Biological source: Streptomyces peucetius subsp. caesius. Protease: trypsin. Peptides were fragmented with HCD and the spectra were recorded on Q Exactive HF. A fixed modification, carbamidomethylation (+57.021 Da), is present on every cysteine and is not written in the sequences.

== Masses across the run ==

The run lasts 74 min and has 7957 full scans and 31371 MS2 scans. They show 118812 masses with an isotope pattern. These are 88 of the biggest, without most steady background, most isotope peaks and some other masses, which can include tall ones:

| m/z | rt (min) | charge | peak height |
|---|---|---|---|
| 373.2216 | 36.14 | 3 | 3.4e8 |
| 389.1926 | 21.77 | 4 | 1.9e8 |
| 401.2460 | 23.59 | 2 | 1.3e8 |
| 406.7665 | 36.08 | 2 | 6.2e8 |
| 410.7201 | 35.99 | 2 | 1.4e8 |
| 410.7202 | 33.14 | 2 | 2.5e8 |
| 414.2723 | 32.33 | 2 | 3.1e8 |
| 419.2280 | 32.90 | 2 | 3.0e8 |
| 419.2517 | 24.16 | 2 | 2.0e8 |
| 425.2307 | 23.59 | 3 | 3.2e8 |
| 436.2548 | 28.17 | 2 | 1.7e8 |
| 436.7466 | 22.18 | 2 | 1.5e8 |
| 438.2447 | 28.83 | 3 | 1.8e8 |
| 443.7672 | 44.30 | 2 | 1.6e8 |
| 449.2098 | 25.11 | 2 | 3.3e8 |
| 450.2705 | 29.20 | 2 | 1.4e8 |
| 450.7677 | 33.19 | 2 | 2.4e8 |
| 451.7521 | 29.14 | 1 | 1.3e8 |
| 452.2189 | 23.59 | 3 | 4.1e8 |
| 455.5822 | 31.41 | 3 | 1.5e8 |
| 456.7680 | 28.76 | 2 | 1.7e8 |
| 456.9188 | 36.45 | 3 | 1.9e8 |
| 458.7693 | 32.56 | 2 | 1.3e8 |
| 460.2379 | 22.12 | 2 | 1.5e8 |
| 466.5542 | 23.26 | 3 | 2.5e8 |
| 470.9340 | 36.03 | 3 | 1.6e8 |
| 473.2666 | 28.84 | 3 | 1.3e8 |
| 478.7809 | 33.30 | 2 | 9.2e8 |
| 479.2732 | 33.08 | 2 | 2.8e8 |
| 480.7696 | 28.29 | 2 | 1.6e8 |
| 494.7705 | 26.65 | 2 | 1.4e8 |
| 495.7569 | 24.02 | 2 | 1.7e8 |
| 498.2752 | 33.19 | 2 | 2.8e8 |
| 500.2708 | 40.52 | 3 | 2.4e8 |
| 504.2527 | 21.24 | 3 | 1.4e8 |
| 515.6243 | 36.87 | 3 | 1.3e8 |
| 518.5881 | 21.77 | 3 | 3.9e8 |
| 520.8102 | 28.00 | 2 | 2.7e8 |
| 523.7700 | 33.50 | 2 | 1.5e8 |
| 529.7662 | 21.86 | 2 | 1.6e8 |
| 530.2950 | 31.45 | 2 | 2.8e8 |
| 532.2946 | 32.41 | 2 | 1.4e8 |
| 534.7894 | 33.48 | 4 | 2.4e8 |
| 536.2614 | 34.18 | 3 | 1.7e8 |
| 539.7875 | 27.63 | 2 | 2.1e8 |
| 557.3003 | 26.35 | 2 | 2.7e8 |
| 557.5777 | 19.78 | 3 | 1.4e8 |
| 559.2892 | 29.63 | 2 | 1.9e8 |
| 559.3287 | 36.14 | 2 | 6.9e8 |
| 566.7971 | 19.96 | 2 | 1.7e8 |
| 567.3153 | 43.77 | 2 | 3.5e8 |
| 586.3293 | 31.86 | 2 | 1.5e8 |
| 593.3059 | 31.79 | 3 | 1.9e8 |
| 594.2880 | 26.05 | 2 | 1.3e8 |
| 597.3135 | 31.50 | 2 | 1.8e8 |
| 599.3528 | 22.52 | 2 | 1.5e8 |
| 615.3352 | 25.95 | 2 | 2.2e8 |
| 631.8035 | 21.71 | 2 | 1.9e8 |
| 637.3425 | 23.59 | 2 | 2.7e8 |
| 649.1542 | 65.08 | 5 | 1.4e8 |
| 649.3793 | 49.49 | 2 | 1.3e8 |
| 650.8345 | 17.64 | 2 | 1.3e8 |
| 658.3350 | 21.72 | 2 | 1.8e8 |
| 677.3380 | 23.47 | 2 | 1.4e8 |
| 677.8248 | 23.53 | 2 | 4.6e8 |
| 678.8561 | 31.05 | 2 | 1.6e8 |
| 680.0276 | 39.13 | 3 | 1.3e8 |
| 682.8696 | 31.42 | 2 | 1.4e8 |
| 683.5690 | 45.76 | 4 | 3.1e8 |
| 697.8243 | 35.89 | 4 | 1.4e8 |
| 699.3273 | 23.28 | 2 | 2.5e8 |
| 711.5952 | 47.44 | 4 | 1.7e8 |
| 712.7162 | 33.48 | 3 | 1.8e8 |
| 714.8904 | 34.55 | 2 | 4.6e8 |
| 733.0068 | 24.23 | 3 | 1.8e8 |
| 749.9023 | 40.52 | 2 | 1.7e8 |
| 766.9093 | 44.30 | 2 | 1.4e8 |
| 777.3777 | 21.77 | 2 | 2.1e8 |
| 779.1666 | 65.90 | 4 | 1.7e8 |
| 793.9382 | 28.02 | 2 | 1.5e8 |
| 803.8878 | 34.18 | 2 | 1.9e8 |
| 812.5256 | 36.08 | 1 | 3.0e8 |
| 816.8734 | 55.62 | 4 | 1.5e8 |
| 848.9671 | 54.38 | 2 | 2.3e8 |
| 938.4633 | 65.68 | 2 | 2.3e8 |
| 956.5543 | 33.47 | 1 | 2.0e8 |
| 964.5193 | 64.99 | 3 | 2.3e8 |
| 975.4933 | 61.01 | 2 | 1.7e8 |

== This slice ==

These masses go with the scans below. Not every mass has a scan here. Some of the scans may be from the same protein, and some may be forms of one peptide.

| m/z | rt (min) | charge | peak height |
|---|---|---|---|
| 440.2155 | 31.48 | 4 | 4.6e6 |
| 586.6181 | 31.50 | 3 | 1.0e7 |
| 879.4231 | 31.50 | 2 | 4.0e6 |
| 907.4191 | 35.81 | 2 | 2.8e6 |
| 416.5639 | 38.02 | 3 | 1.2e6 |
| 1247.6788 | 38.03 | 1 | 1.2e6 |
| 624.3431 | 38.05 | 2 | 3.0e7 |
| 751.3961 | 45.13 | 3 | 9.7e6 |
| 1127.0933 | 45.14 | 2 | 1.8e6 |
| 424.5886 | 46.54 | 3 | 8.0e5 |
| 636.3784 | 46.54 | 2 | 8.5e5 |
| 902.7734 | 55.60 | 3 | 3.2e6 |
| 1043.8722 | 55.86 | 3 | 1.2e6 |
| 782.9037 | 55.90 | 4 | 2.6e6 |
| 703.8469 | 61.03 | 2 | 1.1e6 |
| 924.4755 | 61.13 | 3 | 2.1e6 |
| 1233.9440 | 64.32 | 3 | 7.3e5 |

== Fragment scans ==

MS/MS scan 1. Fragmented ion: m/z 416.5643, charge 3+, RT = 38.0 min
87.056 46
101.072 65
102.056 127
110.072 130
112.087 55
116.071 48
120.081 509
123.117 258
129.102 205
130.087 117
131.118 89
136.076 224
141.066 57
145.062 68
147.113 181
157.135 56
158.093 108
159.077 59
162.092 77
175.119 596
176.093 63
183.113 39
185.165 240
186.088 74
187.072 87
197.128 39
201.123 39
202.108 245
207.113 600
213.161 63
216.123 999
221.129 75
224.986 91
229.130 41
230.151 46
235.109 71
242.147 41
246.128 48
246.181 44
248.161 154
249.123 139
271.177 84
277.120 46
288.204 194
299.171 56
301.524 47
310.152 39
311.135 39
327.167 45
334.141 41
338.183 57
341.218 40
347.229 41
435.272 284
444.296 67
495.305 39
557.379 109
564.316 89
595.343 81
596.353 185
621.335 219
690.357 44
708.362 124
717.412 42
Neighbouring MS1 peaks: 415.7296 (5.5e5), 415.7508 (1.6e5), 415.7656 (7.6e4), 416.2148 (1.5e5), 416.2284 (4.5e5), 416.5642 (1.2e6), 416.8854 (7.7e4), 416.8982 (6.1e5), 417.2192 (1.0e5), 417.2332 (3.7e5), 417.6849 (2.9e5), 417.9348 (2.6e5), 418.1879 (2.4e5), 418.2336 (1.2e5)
Proposed peptide: VIQGAASGEFLR
How sure: 99%
Fragment assignments:
87.056 46 ?
101.072 65 imm. Q
102.056 127 imm. E
110.072 130 ?
112.087 55 imm. R-NH3
116.071 48 ?
120.081 509 imm. F
123.117 258 ?
129.102 205 ?
130.087 117 ?
131.118 89 ?
136.076 224 ?
141.066 57 ?
145.062 68 ?
147.113 181 ?
157.135 56 ?
158.093 108 y1-NH3
159.077 59 ?
162.092 77 ?
175.119 596 y1
176.093 63 ?
183.113 39 ?
185.165 240 a2
186.088 74 ?
187.072 87 ?
197.128 39 ?
201.123 39 ?
202.108 245 ?
207.113 600 ?
213.161 63 b2
216.123 999 ?
221.129 75 ?
224.986 91 ?
229.130 41 ?
230.151 46 ?
235.109 71 ?
242.147 41 ?
246.128 48 ?
246.181 44 ?
248.161 154 ?
249.123 139 ?
271.177 84 y2-NH3
277.120 46 ?
288.204 194 y2
299.171 56 int. IQG
301.524 47 ?
310.152 39 ?
311.135 39 ?
327.167 45 ?
334.141 41 int. GEF
338.183 57 ?
341.218 40 b3
347.229 41 ?
435.272 284 y3
444.296 67 ?
495.305 39 ?
557.379 109 ?
564.316 89 y4
595.343 81 ?
596.353 185 ?
621.335 219 y5
690.357 44 y6-H2O
708.362 124 y6
717.412 42 ?

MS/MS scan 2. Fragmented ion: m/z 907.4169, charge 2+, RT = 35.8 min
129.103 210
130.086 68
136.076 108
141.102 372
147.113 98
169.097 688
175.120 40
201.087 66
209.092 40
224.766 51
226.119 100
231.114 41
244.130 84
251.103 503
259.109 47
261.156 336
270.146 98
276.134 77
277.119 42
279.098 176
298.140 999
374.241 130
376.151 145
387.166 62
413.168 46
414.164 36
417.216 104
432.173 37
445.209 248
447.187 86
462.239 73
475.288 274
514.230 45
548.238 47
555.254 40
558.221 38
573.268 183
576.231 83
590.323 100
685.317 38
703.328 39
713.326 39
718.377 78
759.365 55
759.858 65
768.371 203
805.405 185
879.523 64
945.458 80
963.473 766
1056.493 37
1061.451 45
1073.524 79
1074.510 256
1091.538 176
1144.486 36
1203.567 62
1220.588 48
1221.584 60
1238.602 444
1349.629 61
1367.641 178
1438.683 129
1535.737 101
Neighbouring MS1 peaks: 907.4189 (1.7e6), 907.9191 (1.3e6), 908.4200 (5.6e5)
Proposed peptide: DYPAEFQGTSQDTLNK
How sure: 99%
Fragment assignments:
129.103 210 y1-H2O
130.086 68 y1-NH3
136.076 108 imm. Y
141.102 372 int. PA-CO
147.113 98 y1
169.097 688 int. PA
175.120 40 ?
201.087 66 int. AE
209.092 40 ?
224.766 51 ?
226.119 100 ?
231.114 41 ?
244.130 84 y2-NH3
251.103 503 a2
259.109 47 int. EF-H2O
261.156 336 y2
270.146 98 ?
276.134 77 int. FQ
277.119 42 int. EF
279.098 176 b2
298.140 999 int. PAE
374.241 130 y3
376.151 145 b3
387.166 62 ?
413.168 46 ?
414.164 36 ?
417.216 104 ?
432.173 37 int. TSQD
445.209 248 int. PAEF
447.187 86 b4
462.239 73 ?
475.288 274 y4
514.230 45 ?
548.238 47 a5
555.254 40 ?
558.221 38 b5-H2O
573.268 183 int. PAEFQ
576.231 83 b5
590.323 100 ?
685.317 38 ?
703.328 39 ?
713.326 39 ?
718.377 78 y6
759.365 55 y14-H2O 2+
759.858 65 y14-NH3 2+
768.371 203 y14 2+
805.405 185 y7
879.523 64 ?
945.458 80 y9-H2O
963.473 766 y9
1056.493 37 ?
1061.451 45 ?
1073.524 79 y10-H2O
1074.510 256 y10-NH3
1091.538 176 y10
1144.486 36 ?
1203.567 62 ?
1220.588 48 y11-H2O
1221.584 60 y11-NH3
1238.602 444 y11
1349.629 61 y12-H2O
1367.641 178 y12
1438.683 129 y13
1535.737 101 y14

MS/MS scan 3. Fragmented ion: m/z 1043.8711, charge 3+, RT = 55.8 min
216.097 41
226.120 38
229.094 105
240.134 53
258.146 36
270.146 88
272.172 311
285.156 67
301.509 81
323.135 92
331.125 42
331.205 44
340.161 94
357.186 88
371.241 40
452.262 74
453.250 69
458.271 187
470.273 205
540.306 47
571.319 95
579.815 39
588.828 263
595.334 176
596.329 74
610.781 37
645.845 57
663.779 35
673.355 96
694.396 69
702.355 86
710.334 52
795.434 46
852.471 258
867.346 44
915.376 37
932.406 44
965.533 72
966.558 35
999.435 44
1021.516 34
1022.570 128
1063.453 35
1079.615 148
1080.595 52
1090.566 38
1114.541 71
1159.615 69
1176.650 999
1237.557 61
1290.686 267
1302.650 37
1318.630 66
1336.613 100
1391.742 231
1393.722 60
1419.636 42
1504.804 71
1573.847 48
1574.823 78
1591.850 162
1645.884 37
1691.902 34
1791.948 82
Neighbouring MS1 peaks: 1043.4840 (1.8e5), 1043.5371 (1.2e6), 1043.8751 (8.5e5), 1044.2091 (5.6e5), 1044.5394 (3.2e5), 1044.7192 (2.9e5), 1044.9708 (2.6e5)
Proposed peptide: NNKLTMDDFTGVTVSLTNPGGLGTVHSVPR isolated at M+2
How sure: 99%
Fragment assignments:
216.097 41 int. TN
226.120 38 ?
229.094 105 b2
240.134 53 int. TGV-H2O
258.146 36 int. TGV
270.146 88 ?
272.172 311 y2
285.156 67 int. GGLG
301.509 81 ?
323.135 92 ?
331.125 42 ?
331.205 44 ?
340.161 94 b3-NH3
357.186 88 b3
371.241 40 y3
452.262 74 b4-H2O
453.250 69 b4-NH3
458.271 187 y4
470.273 205 b4
540.306 47 y11 2+
571.319 95 b5
579.815 39 y12-H2O 2+
588.828 263 y12 2+
595.334 176 y5
596.329 74 ?
610.781 37 ?
645.845 57 y13 2+
663.779 35 ?
673.355 96 ?
694.396 69 y6
702.355 86 b6
710.334 52 b13-H2O 2+
795.434 46 y7
852.471 258 y8
867.346 44 ?
915.376 37 b8-NH3
932.406 44 b8
965.533 72 y20-H2O 2+
966.558 35 ?
999.435 44 ?
1021.516 34 ?
1022.570 128 y10
1063.453 35 ?
1079.615 148 y11
1080.595 52 ?
1090.566 38 ?
1114.541 71 ?
1159.615 69 y12-NH3
1176.650 999 y12
1237.557 61 b11
1290.686 267 y13
1302.650 37 ?
1318.630 66 b12-H2O
1336.613 100 b12
1391.742 231 y14
1393.722 60 ?
1419.636 42 b13-H2O
1504.804 71 y15
1573.847 48 y16-H2O
1574.823 78 y16-NH3
1591.850 162 y16
1645.884 37 ?
1691.902 34 ?
1791.948 82 y18

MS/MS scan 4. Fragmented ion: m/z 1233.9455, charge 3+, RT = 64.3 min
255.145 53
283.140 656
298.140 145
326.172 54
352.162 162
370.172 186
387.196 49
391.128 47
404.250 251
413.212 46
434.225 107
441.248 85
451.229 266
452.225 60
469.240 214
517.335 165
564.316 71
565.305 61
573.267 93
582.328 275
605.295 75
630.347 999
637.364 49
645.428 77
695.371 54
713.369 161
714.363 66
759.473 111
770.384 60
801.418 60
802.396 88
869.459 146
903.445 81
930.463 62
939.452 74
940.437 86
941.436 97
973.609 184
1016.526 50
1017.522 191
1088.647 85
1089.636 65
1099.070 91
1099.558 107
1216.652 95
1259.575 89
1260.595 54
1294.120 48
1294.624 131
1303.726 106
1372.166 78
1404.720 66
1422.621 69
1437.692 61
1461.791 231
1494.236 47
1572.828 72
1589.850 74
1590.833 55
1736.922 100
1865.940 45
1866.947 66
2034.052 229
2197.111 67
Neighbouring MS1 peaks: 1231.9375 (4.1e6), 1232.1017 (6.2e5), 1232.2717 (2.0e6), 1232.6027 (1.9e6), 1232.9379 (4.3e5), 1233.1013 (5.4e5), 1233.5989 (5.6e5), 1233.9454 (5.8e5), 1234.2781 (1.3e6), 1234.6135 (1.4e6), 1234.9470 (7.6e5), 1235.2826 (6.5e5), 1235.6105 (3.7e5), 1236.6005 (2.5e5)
Proposed peptide: LMPGQSVIMGVGSMDYPAEFQGTSQDTLNKLGISK
How sure: 99%
Fragment assignments:
255.145 53 ?
283.140 656 int. PGQ
298.140 145 int. PAE
326.172 54 ?
352.162 162 ?
370.172 186 int. PGQS
387.196 49 ?
391.128 47 int. GSMD
404.250 251 y4
413.212 46 ?
434.225 107 ?
441.248 85 ?
451.229 266 ?
452.225 60 ?
469.240 214 int. PGQSV
517.335 165 y5
564.316 71 ?
565.305 61 ?
573.267 93 int. PAEFQ
582.328 275 int. PGQSVI
605.295 75 ?
630.347 999 ?
637.364 49 ?
645.428 77 y6
695.371 54 ?
713.369 161 b7
714.363 66 ?
759.473 111 y7
770.384 60 ?
801.418 60 ?
802.396 88 ?
869.459 146 ?
903.445 81 ?
930.463 62 ?
939.452 74 ?
940.437 86 ?
941.436 97 ?
973.609 184 y9
1016.526 50 ?
1017.522 191 y19 2+
1088.647 85 ?
1089.636 65 ?
1099.070 91 y20 2+
1099.558 107 ?
1216.652 95 ?
1259.575 89 ?
1260.595 54 ?
1294.120 48 y24 2+
1294.624 131 y24 2+ M+1
1303.726 106 y12
1372.166 78 y26 2+
1404.720 66 ?
1422.621 69 ?
1437.692 61 y27 2+
1461.791 231 y14
1494.236 47 y28 2+
1572.828 72 y15-NH3
1589.850 74 y15
1590.833 55 ?
1736.922 100 y16
1865.940 45 y17
1866.947 66 y17 M+1
2034.052 229 y19
2197.111 67 y20

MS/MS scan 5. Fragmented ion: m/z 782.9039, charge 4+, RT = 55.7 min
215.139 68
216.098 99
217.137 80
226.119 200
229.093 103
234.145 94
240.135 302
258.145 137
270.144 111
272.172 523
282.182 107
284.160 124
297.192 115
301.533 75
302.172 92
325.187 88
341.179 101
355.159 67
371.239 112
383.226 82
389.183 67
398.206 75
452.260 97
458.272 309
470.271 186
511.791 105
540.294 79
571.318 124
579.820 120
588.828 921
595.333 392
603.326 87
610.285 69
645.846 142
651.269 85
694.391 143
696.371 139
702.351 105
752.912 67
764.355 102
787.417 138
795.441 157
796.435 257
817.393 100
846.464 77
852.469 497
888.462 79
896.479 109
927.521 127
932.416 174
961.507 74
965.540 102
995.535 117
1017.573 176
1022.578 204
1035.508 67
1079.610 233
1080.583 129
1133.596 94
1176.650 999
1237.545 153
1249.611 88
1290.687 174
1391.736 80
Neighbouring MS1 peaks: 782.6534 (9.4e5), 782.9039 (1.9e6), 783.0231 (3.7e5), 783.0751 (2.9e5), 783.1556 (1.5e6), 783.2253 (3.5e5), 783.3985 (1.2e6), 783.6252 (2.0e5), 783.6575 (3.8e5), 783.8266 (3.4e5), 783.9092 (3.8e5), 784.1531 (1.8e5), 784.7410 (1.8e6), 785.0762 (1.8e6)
Proposed peptide: NNKLTMDDFTGVTVSLTNPGGLGTVHSVPR isolated at M+1
How sure: 99%
Fragment assignments:
215.139 68 int. LT
216.098 99 int. TN
217.137 80 ?
226.119 200 ?
229.093 103 b2
234.145 94 ?
240.135 302 int. TGV-H2O
258.145 137 int. TGV
270.144 111 ?
272.172 523 y2
282.182 107 ?
284.160 124 int. SVP
297.192 115 ?
301.533 75 ?
302.172 92 int. SLT
325.187 88 int. PGGL
341.179 101 ?
355.159 67 ?
371.239 112 y3
383.226 82 ?
389.183 67 ?
398.206 75 ?
452.260 97 b4-H2O
458.272 309 y4
470.271 186 b4
511.791 105 y10 2+
540.294 79 y11 2+
571.318 124 b5
579.820 120 y12-H2O 2+
588.828 921 y12 2+
595.333 392 y5
603.326 87 ?
610.285 69 b11-H2O 2+
645.846 142 y13 2+
651.269 85 ?
694.391 143 y6
696.371 139 y14 2+
702.351 105 b6
752.912 67 y15 2+
764.355 102 ?
787.417 138 y16-H2O 2+
795.441 157 y7
796.435 257 y16 2+
817.393 100 b7
846.464 77 ?
852.469 497 y8
888.462 79 ?
896.479 109 y18 2+
927.521 127 ?
932.416 174 b8
961.507 74 ?
965.540 102 y9
995.535 117 ?
1017.573 176 ?
1022.578 204 y10
1035.508 67 ?
1079.610 233 y11
1080.583 129 ?
1133.596 94 ?
1176.650 999 y12
1237.545 153 b11
1249.611 88 ?
1290.687 174 y13
1391.736 80 y14

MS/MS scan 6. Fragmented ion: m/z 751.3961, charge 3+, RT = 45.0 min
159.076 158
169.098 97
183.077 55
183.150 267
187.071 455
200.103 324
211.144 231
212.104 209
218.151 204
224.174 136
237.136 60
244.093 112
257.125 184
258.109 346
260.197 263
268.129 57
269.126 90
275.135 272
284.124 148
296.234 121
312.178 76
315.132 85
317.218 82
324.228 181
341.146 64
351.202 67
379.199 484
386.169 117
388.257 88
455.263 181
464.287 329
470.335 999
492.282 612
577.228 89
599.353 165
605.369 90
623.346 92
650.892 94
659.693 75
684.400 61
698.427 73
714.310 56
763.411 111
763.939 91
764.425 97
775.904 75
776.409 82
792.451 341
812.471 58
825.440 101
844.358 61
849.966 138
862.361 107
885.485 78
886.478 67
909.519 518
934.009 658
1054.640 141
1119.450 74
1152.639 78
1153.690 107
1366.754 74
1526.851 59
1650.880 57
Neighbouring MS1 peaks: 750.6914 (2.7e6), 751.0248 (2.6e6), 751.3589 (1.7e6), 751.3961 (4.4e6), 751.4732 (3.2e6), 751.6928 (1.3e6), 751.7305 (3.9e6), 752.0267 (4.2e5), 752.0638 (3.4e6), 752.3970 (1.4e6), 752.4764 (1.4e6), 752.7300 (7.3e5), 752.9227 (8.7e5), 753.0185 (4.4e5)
Proposed peptide: ADAQPADGPEFVTLRGPAAAVAK
How sure: 99%
Fragment assignments:
159.076 158 a2
169.098 97 ?
183.077 55 ?
183.150 267 ?
187.071 455 b2
200.103 324 ?
211.144 231 ?
212.104 209 ?
218.151 204 y2
224.174 136 ?
237.136 60 ?
244.093 112 int. ADG
257.125 184 ?
258.109 346 b3
260.197 263 ?
268.129 57 ?
269.126 90 ?
275.135 272 ?
284.124 148 int. PAD
296.234 121 ?
312.178 76 ?
315.132 85 int. DAQ
317.218 82 y3
324.228 181 ?
341.146 64 int. PADG
351.202 67 ?
379.199 484 ?
386.169 117 b4
388.257 88 y4
455.263 181 ?
464.287 329 ?
470.335 999 ?
492.282 612 ?
577.228 89 ?
599.353 165 ?
605.369 90 ?
623.346 92 ?
650.892 94 y13 2+
659.693 75 ?
684.400 61 y8
698.427 73 ?
714.310 56 ?
763.411 111 ?
763.939 91 y15 2+
764.425 97 ?
775.904 75 ?
776.409 82 ?
792.451 341 y16 2+
812.471 58 ?
825.440 101 ?
844.358 61 ?
849.966 138 y17 2+
862.361 107 ?
885.485 78 y18 2+
886.478 67 ?
909.519 518 ?
934.009 658 y19 2+
1054.640 141 y11
1119.450 74 ?
1152.639 78 ?
1153.690 107 ?
1366.754 74 ?
1526.851 59 ?
1650.880 57 ?

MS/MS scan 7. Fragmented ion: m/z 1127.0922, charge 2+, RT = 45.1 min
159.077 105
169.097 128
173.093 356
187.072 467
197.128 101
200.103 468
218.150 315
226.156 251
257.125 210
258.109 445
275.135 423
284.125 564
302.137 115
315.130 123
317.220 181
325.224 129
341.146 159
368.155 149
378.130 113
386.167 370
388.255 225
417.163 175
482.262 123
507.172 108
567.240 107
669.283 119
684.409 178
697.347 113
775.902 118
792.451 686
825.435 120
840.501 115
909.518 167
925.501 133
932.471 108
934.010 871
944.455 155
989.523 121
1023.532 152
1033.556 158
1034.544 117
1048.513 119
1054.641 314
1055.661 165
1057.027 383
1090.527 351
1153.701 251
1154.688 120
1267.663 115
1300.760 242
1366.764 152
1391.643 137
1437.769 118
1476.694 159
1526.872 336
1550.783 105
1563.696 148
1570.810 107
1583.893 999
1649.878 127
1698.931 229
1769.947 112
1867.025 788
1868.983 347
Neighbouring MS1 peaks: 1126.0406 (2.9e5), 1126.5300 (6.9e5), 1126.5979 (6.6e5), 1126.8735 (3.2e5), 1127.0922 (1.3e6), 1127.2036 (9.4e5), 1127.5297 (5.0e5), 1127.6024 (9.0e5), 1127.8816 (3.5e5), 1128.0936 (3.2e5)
Proposed peptide: ADAQPADGPEFVTLRGPAAAVAK isolated at M+1
How sure: 99%
Fragment assignments:
159.077 105 a2
169.097 128 int. PA
173.093 356 ?
187.072 467 b2
197.128 101 ?
200.103 468 int. AQ
218.150 315 y2
226.156 251 ?
257.125 210 ?
258.109 445 b3
275.135 423 ?
284.125 564 int. PAD
302.137 115 ?
315.130 123 int. DAQ
317.220 181 y3
325.224 129 ?
341.146 159 int. PADG
368.155 149 b4-H2O
378.130 113 ?
386.167 370 b4
388.255 225 y4
417.163 175 ?
482.262 123 ?
507.172 108 ?
567.240 107 int. PADGPE
669.283 119 b7
684.409 178 y8
697.347 113 ?
775.902 118 ?
792.451 686 y16 2+
825.435 120 ?
840.501 115 y9
909.518 167 ?
925.501 133 y19-NH3 2+
932.471 108 ?
934.010 871 y19 2+
944.455 155 ?
989.523 121 y20-NH3 2+
1023.532 152 ?
1033.556 158 y21 2+
1034.544 117 ?
1048.513 119 ?
1054.641 314 y11
1055.661 165 ?
1057.027 383 ?
1090.527 351 ?
1153.701 251 y12
1154.688 120 ?
1267.663 115 ?
1300.760 242 y13
1366.764 152 ?
1391.643 137 ?
1437.769 118 ?
1476.694 159 ?
1526.872 336 y15
1550.783 105 b15-H2O
1563.696 148 ?
1570.810 107 ?
1583.893 999 y16
1649.878 127 ?
1698.931 229 y17
1769.947 112 y18
1867.025 788 y19
1868.983 347 ?

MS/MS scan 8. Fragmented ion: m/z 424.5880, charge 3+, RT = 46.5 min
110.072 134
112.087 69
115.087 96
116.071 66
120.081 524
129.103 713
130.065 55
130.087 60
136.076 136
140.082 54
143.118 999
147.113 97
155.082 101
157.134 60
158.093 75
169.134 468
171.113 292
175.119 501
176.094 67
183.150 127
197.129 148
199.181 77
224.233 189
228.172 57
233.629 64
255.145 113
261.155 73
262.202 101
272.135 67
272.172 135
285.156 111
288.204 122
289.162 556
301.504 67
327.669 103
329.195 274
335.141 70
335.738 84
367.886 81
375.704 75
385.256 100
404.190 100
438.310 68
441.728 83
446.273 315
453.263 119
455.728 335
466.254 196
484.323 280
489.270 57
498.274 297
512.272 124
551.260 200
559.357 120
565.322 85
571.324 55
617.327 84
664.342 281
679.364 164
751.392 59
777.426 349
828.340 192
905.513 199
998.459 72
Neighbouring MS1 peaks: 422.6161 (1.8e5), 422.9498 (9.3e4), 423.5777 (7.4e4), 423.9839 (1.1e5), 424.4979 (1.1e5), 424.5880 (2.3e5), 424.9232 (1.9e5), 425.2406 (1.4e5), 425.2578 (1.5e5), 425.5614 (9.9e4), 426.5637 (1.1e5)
Proposed peptide: AVPVKLLFDNR
How sure: 99%
Fragment assignments:
110.072 134 ?
112.087 69 imm. R-NH3
115.087 96 ?
116.071 66 ?
120.081 524 imm. F
129.103 713 ?
130.065 55 ?
130.087 60 ?
136.076 136 ?
140.082 54 ?
143.118 999 a2
147.113 97 ?
155.082 101 ?
157.134 60 ?
158.093 75 y1-NH3
169.134 468 ?
171.113 292 b2
175.119 501 y1
176.094 67 ?
183.150 127 ?
197.129 148 ?
199.181 77 ?
224.233 189 ?
228.172 57 ?
233.629 64 ?
255.145 113 ?
261.155 73 ?
262.202 101 ?
272.135 67 y2-NH3
272.172 135 ?
285.156 111 ?
288.204 122 ?
289.162 556 y2
301.504 67 ?
327.669 103 ?
329.195 274 ?
335.141 70 ?
335.738 84 ?
367.886 81 y9 3+
375.704 75 ?
385.256 100 ?
404.190 100 y3
438.310 68 int. PVKL
441.728 83 ?
446.273 315 ?
453.263 119 y7 2+
455.728 335 ?
466.254 196 ?
484.323 280 ?
489.270 57 int. LLFD
498.274 297 ?
512.272 124 ?
551.260 200 y4
559.357 120 ?
565.322 85 ?
571.324 55 ?
617.327 84 ?
664.342 281 y5
679.364 164 ?
751.392 59 ?
777.426 349 y6
828.340 192 ?
905.513 199 y7
998.459 72 ?

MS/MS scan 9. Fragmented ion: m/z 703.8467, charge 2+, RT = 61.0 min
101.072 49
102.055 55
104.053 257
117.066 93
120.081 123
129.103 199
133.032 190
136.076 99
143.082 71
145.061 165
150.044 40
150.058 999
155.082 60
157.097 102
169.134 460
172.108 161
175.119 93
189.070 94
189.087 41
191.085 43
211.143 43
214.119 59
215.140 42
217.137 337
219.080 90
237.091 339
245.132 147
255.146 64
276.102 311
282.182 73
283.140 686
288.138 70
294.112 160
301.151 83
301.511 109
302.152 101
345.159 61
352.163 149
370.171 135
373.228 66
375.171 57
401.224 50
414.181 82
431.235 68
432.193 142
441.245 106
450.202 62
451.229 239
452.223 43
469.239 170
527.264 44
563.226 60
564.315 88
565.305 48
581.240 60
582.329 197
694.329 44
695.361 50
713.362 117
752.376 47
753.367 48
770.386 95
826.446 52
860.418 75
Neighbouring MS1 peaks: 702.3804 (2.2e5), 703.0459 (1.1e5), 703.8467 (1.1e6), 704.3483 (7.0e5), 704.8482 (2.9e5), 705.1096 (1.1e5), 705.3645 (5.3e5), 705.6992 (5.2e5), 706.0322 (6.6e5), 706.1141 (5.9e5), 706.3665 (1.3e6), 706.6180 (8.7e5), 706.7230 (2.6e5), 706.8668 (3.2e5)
Proposed peptide: LMPGQSVIMGVGSM
How sure: 99%
Fragment assignments:
101.072 49 imm. Q
102.055 55 ?
104.053 257 imm. M
117.066 93 ?
120.081 123 ?
129.103 199 ?
133.032 190 ?
136.076 99 ?
143.082 71 ?
145.061 165 ?
150.044 40 ?
150.058 999 y1
155.082 60 ?
157.097 102 ?
169.134 460 ?
172.108 161 ?
175.119 93 ?
189.070 94 ?
189.087 41 ?
191.085 43 ?
211.143 43 ?
214.119 59 int. GVG
215.140 42 ?
217.137 337 a2
219.080 90 y2-H2O
237.091 339 y2
245.132 147 b2
255.146 64 ?
276.102 311 y3-H2O
282.182 73 ?
283.140 686 int. PGQ
288.138 70 int. MGV
294.112 160 y3
301.151 83 int. GVGS
301.511 109 ?
302.152 101 int. IMG
345.159 61 int. MGVG
352.163 149 ?
370.171 135 int. PGQS
373.228 66 ?
375.171 57 y4-H2O
401.224 50 int. VIMG
414.181 82 int. MPGQ
431.235 68 int. SVIM
432.193 142 y5-H2O
441.245 106 ?
450.202 62 y5
451.229 239 ?
452.223 43 ?
469.239 170 int. PGQSV
527.264 44 b5
563.226 60 y6-H2O
564.315 88 ?
565.305 48 ?
581.240 60 y6
582.329 197 ?
694.329 44 y7
695.361 50 b7-H2O
713.362 117 b7
752.376 47 ?
753.367 48 ?
770.386 95 ?
826.446 52 b8
860.418 75 ?

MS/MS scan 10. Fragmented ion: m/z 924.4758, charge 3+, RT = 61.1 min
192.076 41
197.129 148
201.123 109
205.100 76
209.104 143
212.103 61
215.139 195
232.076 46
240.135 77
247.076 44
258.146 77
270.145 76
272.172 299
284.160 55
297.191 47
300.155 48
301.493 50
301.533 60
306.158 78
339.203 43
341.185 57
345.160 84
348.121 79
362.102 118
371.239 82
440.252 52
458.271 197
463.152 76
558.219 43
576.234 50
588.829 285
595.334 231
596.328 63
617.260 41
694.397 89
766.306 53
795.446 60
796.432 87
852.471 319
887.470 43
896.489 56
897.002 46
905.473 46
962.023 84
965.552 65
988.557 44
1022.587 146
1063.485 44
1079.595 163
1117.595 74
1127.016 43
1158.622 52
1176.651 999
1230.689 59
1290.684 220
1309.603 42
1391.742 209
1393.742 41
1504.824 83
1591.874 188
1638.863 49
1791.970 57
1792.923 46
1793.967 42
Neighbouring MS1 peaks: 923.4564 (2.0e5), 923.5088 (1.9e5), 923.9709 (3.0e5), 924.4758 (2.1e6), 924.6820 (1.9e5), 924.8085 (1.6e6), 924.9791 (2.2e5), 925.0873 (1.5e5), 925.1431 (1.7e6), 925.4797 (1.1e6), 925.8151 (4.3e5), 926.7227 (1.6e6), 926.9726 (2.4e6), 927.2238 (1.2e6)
Proposed peptide: LTMDDFTGVTVSLTNPGGLGTVHSVPR
How sure: 99%
Fragment assignments:
192.076 41 ?
197.129 148 b2-H2O
201.123 109 int. VT
205.100 76 ?
209.104 143 ?
212.103 61 int. NP
215.139 195 b2
232.076 46 ?
240.135 77 int. TGV-H2O
247.076 44 int. MD
258.146 77 int. TGV
270.145 76 ?
272.172 299 y2
284.160 55 int. SVP
297.191 47 ?
300.155 48 ?
301.493 50 ?
301.533 60 ?
306.158 78 ?
339.203 43 ?
341.185 57 ?
345.160 84 ?
348.121 79 int. TMD
362.102 118 int. MDD
371.239 82 y3
440.252 52 ?
458.271 197 y4
463.152 76 int. TMDD
558.219 43 b5-H2O
576.234 50 b5
588.829 285 y12 2+
595.334 231 y5
596.328 63 ?
617.260 41 ?
694.397 89 y6
766.306 53 ?
795.446 60 y7
796.432 87 y16 2+
852.471 319 y8
887.470 43 ?
896.489 56 y18 2+
897.002 46 ?
905.473 46 ?
962.023 84 ?
965.552 65 y9
988.557 44 ?
1022.587 146 ?
1063.485 44 b10-H2O
1079.595 163 y11
1117.595 74 ?
1127.016 43 ?
1158.622 52 ?
1176.651 999 y12
1230.689 59 ?
1290.684 220 y13
1309.603 42 ?
1391.742 209 y14
1393.742 41 ?
1504.824 83 y15
1591.874 188 ?
1638.863 49 ?
1791.970 57 y18
1792.923 46 ?
1793.967 42 ?

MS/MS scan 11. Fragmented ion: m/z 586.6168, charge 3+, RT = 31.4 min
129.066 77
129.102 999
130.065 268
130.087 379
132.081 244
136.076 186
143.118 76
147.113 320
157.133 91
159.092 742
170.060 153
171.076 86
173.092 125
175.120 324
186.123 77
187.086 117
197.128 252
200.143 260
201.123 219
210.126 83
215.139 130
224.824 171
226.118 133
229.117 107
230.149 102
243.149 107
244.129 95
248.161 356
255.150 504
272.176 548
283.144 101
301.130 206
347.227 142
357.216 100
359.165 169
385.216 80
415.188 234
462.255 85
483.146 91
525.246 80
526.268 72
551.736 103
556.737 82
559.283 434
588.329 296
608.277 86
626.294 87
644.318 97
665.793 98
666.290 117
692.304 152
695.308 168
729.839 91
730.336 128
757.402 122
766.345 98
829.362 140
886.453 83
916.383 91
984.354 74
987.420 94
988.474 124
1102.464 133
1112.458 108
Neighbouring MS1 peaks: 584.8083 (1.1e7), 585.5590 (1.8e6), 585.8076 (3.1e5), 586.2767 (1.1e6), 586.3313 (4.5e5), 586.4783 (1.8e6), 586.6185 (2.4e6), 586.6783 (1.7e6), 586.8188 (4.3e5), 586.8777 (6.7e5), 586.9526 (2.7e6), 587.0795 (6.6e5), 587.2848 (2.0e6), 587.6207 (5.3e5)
Proposed peptide: WLKDIDASHDDDVTK
How sure: 99%
Fragment assignments:
129.066 77 ?
129.102 999 y1-H2O
130.065 268 ?
130.087 379 y1-NH3
132.081 244 ?
136.076 186 ?
143.118 76 ?
147.113 320 y1
157.133 91 ?
159.092 742 imm. W
170.060 153 ?
171.076 86 ?
173.092 125 ?
175.120 324 ?
186.123 77 ?
187.086 117 ?
197.128 252 ?
200.143 260 ?
201.123 219 ?
210.126 83 ?
215.139 130 ?
224.824 171 ?
226.118 133 ?
229.117 107 ?
230.149 102 y2-H2O
243.149 107 ?
244.129 95 ?
248.161 356 y2
255.150 504 ?
272.176 548 a2
283.144 101 ?
301.130 206 ?
347.227 142 y3
357.216 100 int. LKD
359.165 169 ?
385.216 80 ?
415.188 234 y7 2+
462.255 85 y4
483.146 91 int. HDDD
525.246 80 b9-NH3 2+
526.268 72 b4-NH3
551.736 103 y10 2+
556.737 82 ?
559.283 434 y5-H2O
588.329 296 ?
608.277 86 y11 2+
626.294 87 ?
644.318 97 ?
665.793 98 y12 2+
666.290 117 y12 2+ M+1
692.304 152 y6
695.308 168 ?
729.839 91 y13 2+
730.336 128 y13 2+ M+1
757.402 122 ?
766.345 98 ?
829.362 140 y7
886.453 83 ?
916.383 91 y8
984.354 74 ?
987.420 94 y9
988.474 124 ?
1102.464 133 y10
1112.458 108 ?

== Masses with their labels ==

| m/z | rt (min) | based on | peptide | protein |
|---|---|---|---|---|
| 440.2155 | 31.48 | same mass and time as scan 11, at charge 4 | WLKDIDASHDDDVTK | Multifunctional oxoglutarate decarboxylase/oxoglutarate dehydrogenase thiamine pyrophosphate-binding subunit/dihydrolipoyllysine-residue succinyltransferase subunit (A0ABY6IBF5) |
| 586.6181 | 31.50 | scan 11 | WLKDIDASHDDDVTK | Multifunctional oxoglutarate decarboxylase/oxoglutarate dehydrogenase thiamine pyrophosphate-binding subunit/dihydrolipoyllysine-residue succinyltransferase subunit (A0ABY6IBF5) |
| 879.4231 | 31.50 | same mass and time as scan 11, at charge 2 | WLKDIDASHDDDVTK | Multifunctional oxoglutarate decarboxylase/oxoglutarate dehydrogenase thiamine pyrophosphate-binding subunit/dihydrolipoyllysine-residue succinyltransferase subunit (A0ABY6IBF5) |
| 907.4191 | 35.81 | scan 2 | DYPAEFQGTSQDTLNK | Multifunctional oxoglutarate decarboxylase/oxoglutarate dehydrogenase thiamine pyrophosphate-binding subunit/dihydrolipoyllysine-residue succinyltransferase subunit (A0ABY6IBF5) |
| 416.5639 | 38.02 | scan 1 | VIQGAASGEFLR | Multifunctional oxoglutarate decarboxylase/oxoglutarate dehydrogenase thiamine pyrophosphate-binding subunit/dihydrolipoyllysine-residue succinyltransferase subunit (A0ABY6IBF5) |
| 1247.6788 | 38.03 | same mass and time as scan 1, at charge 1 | VIQGAASGEFLR | Multifunctional oxoglutarate decarboxylase/oxoglutarate dehydrogenase thiamine pyrophosphate-binding subunit/dihydrolipoyllysine-residue succinyltransferase subunit (A0ABY6IBF5) |
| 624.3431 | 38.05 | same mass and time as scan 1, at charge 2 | VIQGAASGEFLR | Multifunctional oxoglutarate decarboxylase/oxoglutarate dehydrogenase thiamine pyrophosphate-binding subunit/dihydrolipoyllysine-residue succinyltransferase subunit (A0ABY6IBF5) |
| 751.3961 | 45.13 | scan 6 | ADAQPADGPEFVTLRGPAAAVAK | Multifunctional oxoglutarate decarboxylase/oxoglutarate dehydrogenase thiamine pyrophosphate-binding subunit/dihydrolipoyllysine-residue succinyltransferase subunit (A0ABY6IBF5) |
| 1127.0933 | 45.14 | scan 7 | ADAQPADGPEFVTLRGPAAAVAK isolated at M+1 | Multifunctional oxoglutarate decarboxylase/oxoglutarate dehydrogenase thiamine pyrophosphate-binding subunit/dihydrolipoyllysine-residue succinyltransferase subunit (A0ABY6IBF5) |
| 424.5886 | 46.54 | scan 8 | AVPVKLLFDNR | Multifunctional oxoglutarate decarboxylase/oxoglutarate dehydrogenase thiamine pyrophosphate-binding subunit/dihydrolipoyllysine-residue succinyltransferase subunit (A0ABY6IBF5) |
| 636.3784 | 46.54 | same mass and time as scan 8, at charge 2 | AVPVKLLFDNR | Multifunctional oxoglutarate decarboxylase/oxoglutarate dehydrogenase thiamine pyrophosphate-binding subunit/dihydrolipoyllysine-residue succinyltransferase subunit (A0ABY6IBF5) |
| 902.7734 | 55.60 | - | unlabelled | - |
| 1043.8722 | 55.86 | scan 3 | NNKLTMDDFTGVTVSLTNPGGLGTVHSVPR isolated at M+2 | Multifunctional oxoglutarate decarboxylase/oxoglutarate dehydrogenase thiamine pyrophosphate-binding subunit/dihydrolipoyllysine-residue succinyltransferase subunit (A0ABY6IBF5) |
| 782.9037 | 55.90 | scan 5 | NNKLTMDDFTGVTVSLTNPGGLGTVHSVPR isolated at M+1 | Multifunctional oxoglutarate decarboxylase/oxoglutarate dehydrogenase thiamine pyrophosphate-binding subunit/dihydrolipoyllysine-residue succinyltransferase subunit (A0ABY6IBF5) |
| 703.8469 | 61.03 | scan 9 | LMPGQSVIMGVGSM | Multifunctional oxoglutarate decarboxylase/oxoglutarate dehydrogenase thiamine pyrophosphate-binding subunit/dihydrolipoyllysine-residue succinyltransferase subunit (A0ABY6IBF5) |
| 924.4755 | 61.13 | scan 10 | LTMDDFTGVTVSLTNPGGLGTVHSVPR | Multifunctional oxoglutarate decarboxylase/oxoglutarate dehydrogenase thiamine pyrophosphate-binding subunit/dihydrolipoyllysine-residue succinyltransferase subunit (A0ABY6IBF5) |
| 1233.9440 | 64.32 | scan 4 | LMPGQSVIMGVGSMDYPAEFQGTSQDTLNKLGISK | Multifunctional oxoglutarate decarboxylase/oxoglutarate dehydrogenase thiamine pyrophosphate-binding subunit/dihydrolipoyllysine-residue succinyltransferase subunit (A0ABY6IBF5) |

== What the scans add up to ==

- Scans 1, 2, 3, 4, 5, 6, 7, 8, 9, 10 and 11: 9 peptides of Multifunctional oxoglutarate decarboxylase/oxoglutarate dehydrogenase thiamine pyrophosphate-binding subunit/dihydrolipoyllysine-residue succinyltransferase subunit (OGH68_24680, A0ABY6IBF5). These scans cover residues 134-156, 172-182, 282-346, 358-369 and 398-412 of its 1261 residues.